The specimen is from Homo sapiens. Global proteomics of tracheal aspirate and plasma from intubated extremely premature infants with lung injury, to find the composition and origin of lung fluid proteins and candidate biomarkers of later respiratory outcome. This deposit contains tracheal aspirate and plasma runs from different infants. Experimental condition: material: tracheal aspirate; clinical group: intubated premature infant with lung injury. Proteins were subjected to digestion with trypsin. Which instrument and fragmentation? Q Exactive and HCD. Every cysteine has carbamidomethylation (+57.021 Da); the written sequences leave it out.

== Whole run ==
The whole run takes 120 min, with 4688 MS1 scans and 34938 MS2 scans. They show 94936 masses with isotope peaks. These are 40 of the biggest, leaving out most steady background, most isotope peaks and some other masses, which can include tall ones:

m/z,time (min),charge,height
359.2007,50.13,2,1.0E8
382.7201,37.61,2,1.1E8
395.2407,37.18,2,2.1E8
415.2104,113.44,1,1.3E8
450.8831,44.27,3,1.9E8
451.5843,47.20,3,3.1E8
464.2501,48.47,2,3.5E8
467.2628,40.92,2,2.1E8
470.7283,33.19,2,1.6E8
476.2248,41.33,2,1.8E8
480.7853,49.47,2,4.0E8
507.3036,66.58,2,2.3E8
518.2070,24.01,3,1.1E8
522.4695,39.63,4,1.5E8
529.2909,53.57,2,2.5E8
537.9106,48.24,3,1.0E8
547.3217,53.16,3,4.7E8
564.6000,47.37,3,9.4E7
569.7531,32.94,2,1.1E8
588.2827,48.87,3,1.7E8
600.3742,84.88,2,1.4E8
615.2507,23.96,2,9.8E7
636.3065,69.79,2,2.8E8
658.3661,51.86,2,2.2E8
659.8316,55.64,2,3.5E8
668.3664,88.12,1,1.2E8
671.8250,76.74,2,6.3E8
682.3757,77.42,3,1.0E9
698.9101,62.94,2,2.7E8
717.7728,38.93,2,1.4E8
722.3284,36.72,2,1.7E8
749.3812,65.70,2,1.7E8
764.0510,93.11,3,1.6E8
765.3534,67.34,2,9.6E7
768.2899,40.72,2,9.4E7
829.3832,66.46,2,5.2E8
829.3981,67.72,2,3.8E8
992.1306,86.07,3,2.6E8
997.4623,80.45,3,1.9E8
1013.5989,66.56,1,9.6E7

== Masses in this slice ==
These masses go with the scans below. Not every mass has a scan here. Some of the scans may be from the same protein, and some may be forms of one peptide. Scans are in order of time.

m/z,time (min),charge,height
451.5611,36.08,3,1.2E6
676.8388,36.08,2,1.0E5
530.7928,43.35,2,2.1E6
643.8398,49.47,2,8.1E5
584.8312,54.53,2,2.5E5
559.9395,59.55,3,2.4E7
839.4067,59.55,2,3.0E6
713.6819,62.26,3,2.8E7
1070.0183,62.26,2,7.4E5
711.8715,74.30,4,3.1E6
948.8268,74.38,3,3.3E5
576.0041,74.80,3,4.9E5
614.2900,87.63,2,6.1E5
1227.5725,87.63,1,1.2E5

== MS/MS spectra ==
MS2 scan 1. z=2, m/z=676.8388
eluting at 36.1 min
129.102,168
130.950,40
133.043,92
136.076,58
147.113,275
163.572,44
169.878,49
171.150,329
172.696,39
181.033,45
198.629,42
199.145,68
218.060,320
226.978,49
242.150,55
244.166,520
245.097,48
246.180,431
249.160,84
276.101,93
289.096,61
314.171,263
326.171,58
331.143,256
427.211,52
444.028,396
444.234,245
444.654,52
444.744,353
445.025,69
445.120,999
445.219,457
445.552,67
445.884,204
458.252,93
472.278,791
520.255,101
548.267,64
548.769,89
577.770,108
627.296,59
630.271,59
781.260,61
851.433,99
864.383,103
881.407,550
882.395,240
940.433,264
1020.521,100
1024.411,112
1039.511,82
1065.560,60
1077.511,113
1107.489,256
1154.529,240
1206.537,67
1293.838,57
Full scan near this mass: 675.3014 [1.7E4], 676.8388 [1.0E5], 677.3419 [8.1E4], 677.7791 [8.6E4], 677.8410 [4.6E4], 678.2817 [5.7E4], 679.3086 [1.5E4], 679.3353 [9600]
Putative peptide: VVDVSHEDPEVK
Chance of being right: 99%
Peak labels:
129.10: y1-H2O
147.11: y1
171.15: a2
199.15: b2
246.18: y2
314.17: b3
326.17: internal PEV
427.21: y7 2+
472.28: y4
520.26: y9 2+
577.77: y10 2+
627.30: y11 2+
881.41: b8
940.43: y8
1039.51: y9
1107.49: b10
1154.53: y10

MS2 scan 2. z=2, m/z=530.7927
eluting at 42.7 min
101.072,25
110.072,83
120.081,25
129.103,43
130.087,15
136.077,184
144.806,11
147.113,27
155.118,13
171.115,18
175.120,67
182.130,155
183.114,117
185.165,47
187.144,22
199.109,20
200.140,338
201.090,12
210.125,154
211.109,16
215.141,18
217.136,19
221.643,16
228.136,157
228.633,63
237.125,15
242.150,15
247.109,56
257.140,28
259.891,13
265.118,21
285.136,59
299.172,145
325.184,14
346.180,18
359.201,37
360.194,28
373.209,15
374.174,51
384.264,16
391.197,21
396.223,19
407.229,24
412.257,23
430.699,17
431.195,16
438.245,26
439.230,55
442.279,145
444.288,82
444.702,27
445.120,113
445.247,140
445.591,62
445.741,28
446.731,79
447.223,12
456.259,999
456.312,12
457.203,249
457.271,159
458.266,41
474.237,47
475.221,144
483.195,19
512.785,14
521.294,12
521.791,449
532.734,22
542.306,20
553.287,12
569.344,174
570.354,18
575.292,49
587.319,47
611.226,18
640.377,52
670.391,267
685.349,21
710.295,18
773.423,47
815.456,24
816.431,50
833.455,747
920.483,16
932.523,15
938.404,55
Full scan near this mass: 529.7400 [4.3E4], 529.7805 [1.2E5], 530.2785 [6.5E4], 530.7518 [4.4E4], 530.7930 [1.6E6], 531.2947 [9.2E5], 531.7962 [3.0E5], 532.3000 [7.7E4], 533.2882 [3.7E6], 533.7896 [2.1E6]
Putative peptide: QVYTLPPSR
Chance of being right: 99%
Peak labels:
101.07: a1
136.08: immonium Y
175.12: y1
187.14: internal TL-CO
200.14: a2
210.13: b2-H2O
211.11: b2-NH3
215.14: internal TL
228.14: b2
228.63: y4 2+
237.13: internal YT-CO
247.11: internal YT-H2O
265.12: internal YT
359.20: y3
374.17: b3-NH3
391.20: b3
438.25: y4-H2O
439.23: y4-NH3
456.26: y4
474.24: b4-H2O
475.22: b4-NH3
521.79: p-H2O 2+
569.34: y5
587.32: b5-H2O
670.39: y6
685.35: b6-NH3
816.43: y7-NH3
833.46: y7
932.52: y8

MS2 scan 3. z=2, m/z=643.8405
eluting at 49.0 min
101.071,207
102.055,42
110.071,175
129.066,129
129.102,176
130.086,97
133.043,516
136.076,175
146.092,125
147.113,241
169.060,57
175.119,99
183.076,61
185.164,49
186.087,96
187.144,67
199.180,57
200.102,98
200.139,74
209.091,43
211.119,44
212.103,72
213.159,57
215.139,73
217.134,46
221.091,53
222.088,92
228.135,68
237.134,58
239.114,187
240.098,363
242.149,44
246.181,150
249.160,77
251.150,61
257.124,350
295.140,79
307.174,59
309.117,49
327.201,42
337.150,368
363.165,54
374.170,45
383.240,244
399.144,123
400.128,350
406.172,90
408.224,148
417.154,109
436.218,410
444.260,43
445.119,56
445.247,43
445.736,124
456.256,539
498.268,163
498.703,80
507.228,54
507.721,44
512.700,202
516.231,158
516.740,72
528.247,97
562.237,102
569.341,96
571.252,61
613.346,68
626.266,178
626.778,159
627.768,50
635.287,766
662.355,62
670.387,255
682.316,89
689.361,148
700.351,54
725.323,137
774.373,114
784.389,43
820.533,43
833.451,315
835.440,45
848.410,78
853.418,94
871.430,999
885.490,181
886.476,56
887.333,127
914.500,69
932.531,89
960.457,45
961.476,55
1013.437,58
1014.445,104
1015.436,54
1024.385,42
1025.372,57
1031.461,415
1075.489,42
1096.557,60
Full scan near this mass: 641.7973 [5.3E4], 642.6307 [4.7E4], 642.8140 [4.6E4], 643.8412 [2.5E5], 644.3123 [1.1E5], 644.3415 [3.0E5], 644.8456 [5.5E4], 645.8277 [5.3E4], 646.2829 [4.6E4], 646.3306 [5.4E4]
Relative to scan 2, the neutral mass is about 226.10 Da heavier. Shared peaks include scan 2's y1, y4, y5, y6 and y7.
Putative peptide: EPQVYTLPPSR
Chance of being right: 99%
Peak labels:
101.07: immonium Q
102.06: a1
136.08: immonium Y
175.12: y1
209.09: b2-H2O
337.15: b3-H2O
408.22: y7-H2O 2+
436.22: b4-H2O
456.26: y4
569.34: y5
670.39: y6
833.45: y7

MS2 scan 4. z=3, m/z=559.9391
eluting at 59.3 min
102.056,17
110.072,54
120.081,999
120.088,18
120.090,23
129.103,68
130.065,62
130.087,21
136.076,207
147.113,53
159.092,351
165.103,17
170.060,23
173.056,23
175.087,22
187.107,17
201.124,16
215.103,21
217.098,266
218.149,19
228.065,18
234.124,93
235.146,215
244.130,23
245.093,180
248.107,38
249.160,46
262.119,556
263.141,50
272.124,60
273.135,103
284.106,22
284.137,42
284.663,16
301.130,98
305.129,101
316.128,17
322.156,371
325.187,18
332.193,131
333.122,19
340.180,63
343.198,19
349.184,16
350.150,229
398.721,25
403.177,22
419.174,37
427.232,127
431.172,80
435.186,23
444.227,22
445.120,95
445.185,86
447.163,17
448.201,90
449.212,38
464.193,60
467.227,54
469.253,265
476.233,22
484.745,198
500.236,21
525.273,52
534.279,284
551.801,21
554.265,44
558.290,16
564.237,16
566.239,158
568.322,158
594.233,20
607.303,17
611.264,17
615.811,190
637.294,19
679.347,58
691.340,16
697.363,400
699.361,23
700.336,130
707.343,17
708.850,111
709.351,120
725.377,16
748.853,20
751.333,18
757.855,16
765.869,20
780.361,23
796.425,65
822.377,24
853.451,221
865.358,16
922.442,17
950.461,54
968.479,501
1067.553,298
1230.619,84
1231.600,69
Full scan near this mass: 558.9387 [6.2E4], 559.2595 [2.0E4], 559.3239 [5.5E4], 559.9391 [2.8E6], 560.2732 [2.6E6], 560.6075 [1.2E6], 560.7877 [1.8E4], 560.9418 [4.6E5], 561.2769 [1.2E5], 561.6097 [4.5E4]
Putative peptide: FNWYVDGVEVHNAK
Chance of being right: 99%
Peak labels:
102.06: immonium E
110.07: immonium H
120.08: immonium F
129.10: y1-H2O
130.09: y1-NH3
136.08: immonium Y
147.11: y1
159.09: immonium W
173.06: internal DG
187.11: internal VD-CO
201.12: y2-NH3
215.10: internal VD
218.15: y2
234.12: a2
235.15: internal YV-CO
245.09: b2-NH3
262.12: b2
263.14: internal YV
272.12: internal VDG
273.14: internal NW-CO
284.66: y5 2+
301.13: internal NW
322.16: internal WY-CO
332.19: y3
340.18: y6-H2O 2+
349.18: y6 2+
350.15: internal WY
398.72: y7 2+
427.23: y8 2+
431.17: b3-NH3
435.19: internal YVDG
448.20: b3
464.19: internal NWY
469.25: y4
476.23: y9-NH3 2+
484.75: y9 2+
525.27: y10-H2O 2+
534.28: y10 2+
554.27: p-NH3 3+
568.32: y5
594.23: b4-NH3
607.30: y11-NH3 2+
611.26: b4
615.81: y11 2+
679.35: y6-H2O
697.36: y6
700.34: y12-NH3 2+
708.85: y12 2+
709.35: y12 2+ iso1
765.87: y13 2+
796.43: y7
853.45: y8
865.36: b7-NH3
950.46: y9-H2O
968.48: y9
1067.55: y10
1230.62: y11

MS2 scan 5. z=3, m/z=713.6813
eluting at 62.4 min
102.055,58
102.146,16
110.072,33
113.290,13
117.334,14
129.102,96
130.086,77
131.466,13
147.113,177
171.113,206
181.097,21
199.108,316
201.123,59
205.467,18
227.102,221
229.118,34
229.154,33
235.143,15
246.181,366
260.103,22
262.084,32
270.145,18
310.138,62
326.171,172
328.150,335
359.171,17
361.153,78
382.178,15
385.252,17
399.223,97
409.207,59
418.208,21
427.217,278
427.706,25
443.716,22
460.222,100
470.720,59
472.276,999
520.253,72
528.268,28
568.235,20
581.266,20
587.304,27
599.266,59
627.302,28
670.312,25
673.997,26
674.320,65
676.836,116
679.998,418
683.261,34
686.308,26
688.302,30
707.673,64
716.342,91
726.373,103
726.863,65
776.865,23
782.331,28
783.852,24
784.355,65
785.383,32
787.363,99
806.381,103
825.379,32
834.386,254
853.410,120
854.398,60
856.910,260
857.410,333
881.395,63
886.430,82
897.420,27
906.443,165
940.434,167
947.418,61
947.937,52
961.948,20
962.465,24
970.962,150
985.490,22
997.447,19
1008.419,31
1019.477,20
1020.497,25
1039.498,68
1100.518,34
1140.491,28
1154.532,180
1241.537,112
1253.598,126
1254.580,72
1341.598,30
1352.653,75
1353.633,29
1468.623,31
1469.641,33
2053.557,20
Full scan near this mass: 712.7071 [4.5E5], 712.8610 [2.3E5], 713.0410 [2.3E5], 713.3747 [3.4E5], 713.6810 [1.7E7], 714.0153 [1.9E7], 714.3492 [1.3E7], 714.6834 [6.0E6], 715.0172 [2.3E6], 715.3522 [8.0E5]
Compared with scan 1, the neutral mass is about 786.36 Da heavier. The peaks in common include that scan's y1, y2, y4, y8, y9, y9 2+, y10 and y11 2+. Shifted by that mass, divided by the ion's charge: that scan's b2 to 985.49 (b9 here), b3 to 1100.52 (b10 here), y10 2+ to 970.96 (y17 2+ here).
Putative peptide: TPEVTCVVVDVSHEDPEVK
Chance of being right: 99%
Peak labels:
102.06: immonium E
110.07: immonium H
129.10: y1-H2O
130.09: y1-NH3
147.11: y1
171.11: a2
181.10: b2-H2O
199.11: b2
201.12: internal VT
227.10: internal PE
229.12: internal EV
229.15: y2-NH3
246.18: y2
260.10: internal CV
262.08: internal TC
310.14: b3-H2O
326.17: internal PEV
328.15: b3
359.17: internal CVV
361.15: internal VTC
399.22: a4
409.21: b4-H2O
427.22: b4
460.22: internal VTCV
470.72: y8 2+
472.28: y4
520.25: y9 2+
528.27: b5
587.30: y5
627.30: y11 2+
676.84: y12 2+
680.00: y18 3+
688.30: b6
707.67: p-H2O 3+
716.34: y6
726.37: y13 2+
776.87: b14 2+
787.36: b7
806.38: y14 2+
825.38: b15-H2O 2+
834.39: b15 2+
853.41: y7
856.91: y15 2+
857.41: y15 2+ iso1
886.43: b8
906.44: y16 2+
940.43: y8
947.42: b17 2+
961.95: y17-H2O 2+
962.47: y17-NH3 2+
970.96: y17 2+
985.49: b9
1019.48: y18 2+
1039.50: y9
1100.52: b10
1154.53: y10
1253.60: y11
1352.65: y12

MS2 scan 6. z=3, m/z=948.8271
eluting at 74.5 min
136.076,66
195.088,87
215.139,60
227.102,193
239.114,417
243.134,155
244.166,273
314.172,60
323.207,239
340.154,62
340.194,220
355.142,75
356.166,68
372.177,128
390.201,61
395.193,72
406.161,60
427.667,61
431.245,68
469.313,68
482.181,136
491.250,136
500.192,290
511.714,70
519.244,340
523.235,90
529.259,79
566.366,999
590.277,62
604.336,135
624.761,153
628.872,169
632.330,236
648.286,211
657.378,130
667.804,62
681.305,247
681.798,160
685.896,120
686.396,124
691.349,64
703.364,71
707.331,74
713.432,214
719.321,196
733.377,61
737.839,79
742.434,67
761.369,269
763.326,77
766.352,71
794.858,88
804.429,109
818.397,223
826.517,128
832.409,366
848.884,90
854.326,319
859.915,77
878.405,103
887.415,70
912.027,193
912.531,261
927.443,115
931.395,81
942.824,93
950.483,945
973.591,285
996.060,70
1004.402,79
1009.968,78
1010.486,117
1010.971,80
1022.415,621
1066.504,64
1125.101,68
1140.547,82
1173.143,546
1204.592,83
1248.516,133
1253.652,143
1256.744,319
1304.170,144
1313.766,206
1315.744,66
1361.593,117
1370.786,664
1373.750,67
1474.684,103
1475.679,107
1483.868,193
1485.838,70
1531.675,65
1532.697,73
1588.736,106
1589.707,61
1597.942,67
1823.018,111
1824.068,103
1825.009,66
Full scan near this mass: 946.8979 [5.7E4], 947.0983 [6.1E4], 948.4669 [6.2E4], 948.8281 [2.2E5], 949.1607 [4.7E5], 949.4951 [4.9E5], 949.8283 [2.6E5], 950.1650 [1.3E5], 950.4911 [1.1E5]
Putative peptide: THTCPPCPAPELLGGPSVFLFPPKPK
Chance of being right: 99%
Peak labels:
215.14: internal EL-CO
227.10: internal PE
239.11: b2
243.13: internal EL
244.17: y2
323.21: internal PPK
355.14: internal CPP
395.19: internal PAPE
427.67: b7 2+
469.31: y4
482.18: b4-H2O
500.19: b4
511.71: b9 2+
523.24: internal PPCPA
566.37: y5
624.76: b11 2+
628.87: y11 2+
657.38: y12 2+
681.31: b12 2+
685.90: y13 2+
686.40: y13 2+ iso1
713.43: y6
737.84: b13 2+
742.43: y14 2+
766.35: b14 2+
794.86: b15 2+
826.52: y7
854.33: b7
912.03: y17 2+
912.53: y17 2+ iso1
927.44: b18-H2O 2+
942.82: p-H2O 3+
973.59: y8
996.06: y19 2+
1004.40: b9-H2O
1009.97: b19 2+
1022.42: b9
1066.50: b20 2+
1173.14: y22 2+
1248.52: b11
1256.74: y11
1313.77: y12
1361.59: b12
1370.79: y13
1474.68: b13
1475.68: b13 iso1
1483.87: y14
1531.68: b14
1588.74: b15
1823.02: y17

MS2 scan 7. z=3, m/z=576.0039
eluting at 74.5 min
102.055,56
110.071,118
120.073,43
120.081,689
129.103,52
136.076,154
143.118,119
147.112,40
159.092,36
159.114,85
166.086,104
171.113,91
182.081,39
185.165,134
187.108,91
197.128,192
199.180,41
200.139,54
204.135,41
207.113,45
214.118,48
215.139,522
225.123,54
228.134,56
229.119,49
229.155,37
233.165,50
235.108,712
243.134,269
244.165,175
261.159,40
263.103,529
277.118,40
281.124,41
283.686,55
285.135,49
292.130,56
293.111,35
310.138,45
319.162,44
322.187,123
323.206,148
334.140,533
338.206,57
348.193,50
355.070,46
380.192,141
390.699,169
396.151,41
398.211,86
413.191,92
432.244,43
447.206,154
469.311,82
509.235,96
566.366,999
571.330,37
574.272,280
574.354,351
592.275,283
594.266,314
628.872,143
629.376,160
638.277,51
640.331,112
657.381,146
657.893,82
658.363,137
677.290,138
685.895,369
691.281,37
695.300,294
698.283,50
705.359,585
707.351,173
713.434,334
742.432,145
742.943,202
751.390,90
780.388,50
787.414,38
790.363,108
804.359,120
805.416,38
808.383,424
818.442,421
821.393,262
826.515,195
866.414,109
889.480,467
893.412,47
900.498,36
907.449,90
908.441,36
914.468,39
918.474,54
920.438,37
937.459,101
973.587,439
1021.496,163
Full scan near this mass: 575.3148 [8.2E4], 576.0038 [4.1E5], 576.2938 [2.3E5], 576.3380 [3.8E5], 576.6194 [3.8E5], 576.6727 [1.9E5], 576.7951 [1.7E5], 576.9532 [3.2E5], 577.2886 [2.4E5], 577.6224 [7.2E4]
Compared with scan 6, this peptide measures about 1118.47 Da lighter. The peaks in common include that scan's y5, y6, y7, y8, y11 2+, y12 2+, y13 2+ and y14 2+.
Putative peptide: ELLGGPSVFLFPPKPK
Chance of being right: 80%
Competing matches: ELLGGPSVFIFPPKPK, probability 15%
Peak labels for the first candidate:
102.06: a1
120.08: immonium F
129.10: y1-H2O
147.11: y1
215.14: a2
225.12: b2-H2O
228.13: internal LGG
243.13: b2
244.17: y2
283.69: y5 2+
323.21: internal PPK
338.21: b3-H2O
469.31: y4
566.37: y5
628.87: y11 2+
629.38: y11 2+ iso1
657.38: y12 2+
685.90: y13 2+
713.43: y6
742.43: y14 2+
826.52: y7
973.59: y8

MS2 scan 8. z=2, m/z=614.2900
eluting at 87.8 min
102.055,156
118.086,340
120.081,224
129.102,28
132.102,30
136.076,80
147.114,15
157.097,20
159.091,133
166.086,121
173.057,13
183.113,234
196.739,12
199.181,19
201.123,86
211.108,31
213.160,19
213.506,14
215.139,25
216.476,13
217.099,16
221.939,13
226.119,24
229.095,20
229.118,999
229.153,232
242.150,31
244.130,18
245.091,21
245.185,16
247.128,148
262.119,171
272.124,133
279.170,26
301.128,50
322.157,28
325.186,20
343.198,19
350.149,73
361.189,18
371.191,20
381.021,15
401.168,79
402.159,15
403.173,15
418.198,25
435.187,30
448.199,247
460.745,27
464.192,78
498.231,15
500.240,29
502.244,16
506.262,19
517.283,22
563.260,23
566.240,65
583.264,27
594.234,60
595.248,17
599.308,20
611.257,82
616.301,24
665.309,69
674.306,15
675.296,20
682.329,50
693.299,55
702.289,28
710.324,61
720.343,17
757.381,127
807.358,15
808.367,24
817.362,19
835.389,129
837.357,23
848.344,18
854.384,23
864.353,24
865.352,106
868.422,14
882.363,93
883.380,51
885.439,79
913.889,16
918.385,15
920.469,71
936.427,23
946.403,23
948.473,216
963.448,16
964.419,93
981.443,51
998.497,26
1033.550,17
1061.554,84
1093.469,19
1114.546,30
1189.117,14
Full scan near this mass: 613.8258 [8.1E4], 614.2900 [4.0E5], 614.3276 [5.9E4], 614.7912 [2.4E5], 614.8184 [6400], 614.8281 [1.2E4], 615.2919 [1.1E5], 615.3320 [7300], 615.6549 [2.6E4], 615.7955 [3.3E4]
Relative to scan 4, the neutral mass is about 450.23 Da lighter. Recurring here: scan 4's b2, b3 and b4. Moved by the same mass: scan 4's y6 to 247.13 (y2 here).
Putative peptide: FNWYVDGVEV
Chance of being right: 99%
Peak labels:
102.06: immonium E
118.09: y1
120.08: immonium F
129.10: internal GV-CO
136.08: immonium Y
157.10: internal GV
159.09: immonium W
173.06: internal DG
229.12: y2-H2O
245.09: b2-NH3
247.13: y2
262.12: b2
272.12: internal VDG
301.13: internal NW
322.16: internal WY-CO
350.15: internal WY
371.19: internal VDGV
401.17: internal DGVE
435.19: internal YVDG
448.20: b3
464.19: internal NWY
500.24: y5-H2O
563.26: internal NWYV
583.26: a4
594.23: b4-NH3
599.31: y6-H2O
611.26: b4
682.33: a5
693.30: b5-NH3
710.32: b5
807.36: b6-H2O
854.38: a7
864.35: b7-H2O
865.35: b7-NH3
882.36: b7
963.45: b8-H2O
964.42: b8-NH3
981.44: b8
1093.47: b9-NH3

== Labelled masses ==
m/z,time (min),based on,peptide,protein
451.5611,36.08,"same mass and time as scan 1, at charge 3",VVDVSHEDPEVK,Immunoglobulin gamma-1 heavy chain (P0DOX5) (or a close relative)
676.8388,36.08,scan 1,VVDVSHEDPEVK,Immunoglobulin gamma-1 heavy chain (P0DOX5) (or a close relative)
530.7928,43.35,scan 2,QVYTLPPSR,Immunoglobulin gamma-1 heavy chain (P0DOX5) (or a close relative)
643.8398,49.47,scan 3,EPQVYTLPPSR,Immunoglobulin gamma-1 heavy chain (P0DOX5) (or a close relative)
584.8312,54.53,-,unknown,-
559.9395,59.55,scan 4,FNWYVDGVEVHNAK,Immunoglobulin gamma-1 heavy chain (P0DOX5) (or a close relative)
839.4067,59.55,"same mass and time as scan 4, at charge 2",FNWYVDGVEVHNAK,Immunoglobulin gamma-1 heavy chain (P0DOX5) (or a close relative)
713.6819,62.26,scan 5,TPEVTCVVVDVSHEDPEVK,Immunoglobulin gamma-1 heavy chain (P0DOX5) (or a close relative)
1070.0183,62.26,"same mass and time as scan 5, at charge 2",TPEVTCVVVDVSHEDPEVK,Immunoglobulin gamma-1 heavy chain (P0DOX5) (or a close relative)
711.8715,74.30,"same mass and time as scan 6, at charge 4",THTCPPCPAPELLGGPSVFLFPPKPK,Immunoglobulin gamma-1 heavy chain (P0DOX5) (or a close relative)
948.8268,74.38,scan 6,THTCPPCPAPELLGGPSVFLFPPKPK,Immunoglobulin gamma-1 heavy chain (P0DOX5) (or a close relative)
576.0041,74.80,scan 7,ELLGGPSVFLFPPKPK (I or L uncertain),Immunoglobulin gamma-1 heavy chain (P0DOX5) (or a close relative)
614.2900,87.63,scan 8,FNWYVDGVEV,Immunoglobulin gamma-1 heavy chain (P0DOX5) (or a close relative)
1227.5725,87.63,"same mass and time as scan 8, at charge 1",FNWYVDGVEV,Immunoglobulin gamma-1 heavy chain (P0DOX5) (or a close relative)

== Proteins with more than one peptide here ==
- Scans 1, 2, 3, 4, 5, 6, 7 and 8: 8 peptides of Immunoglobulin gamma-1 heavy chain (P0DOX5). These scans cover residues 225-250, 258-290 and 347-357 of its 449 residues. Each could also come from a close relative.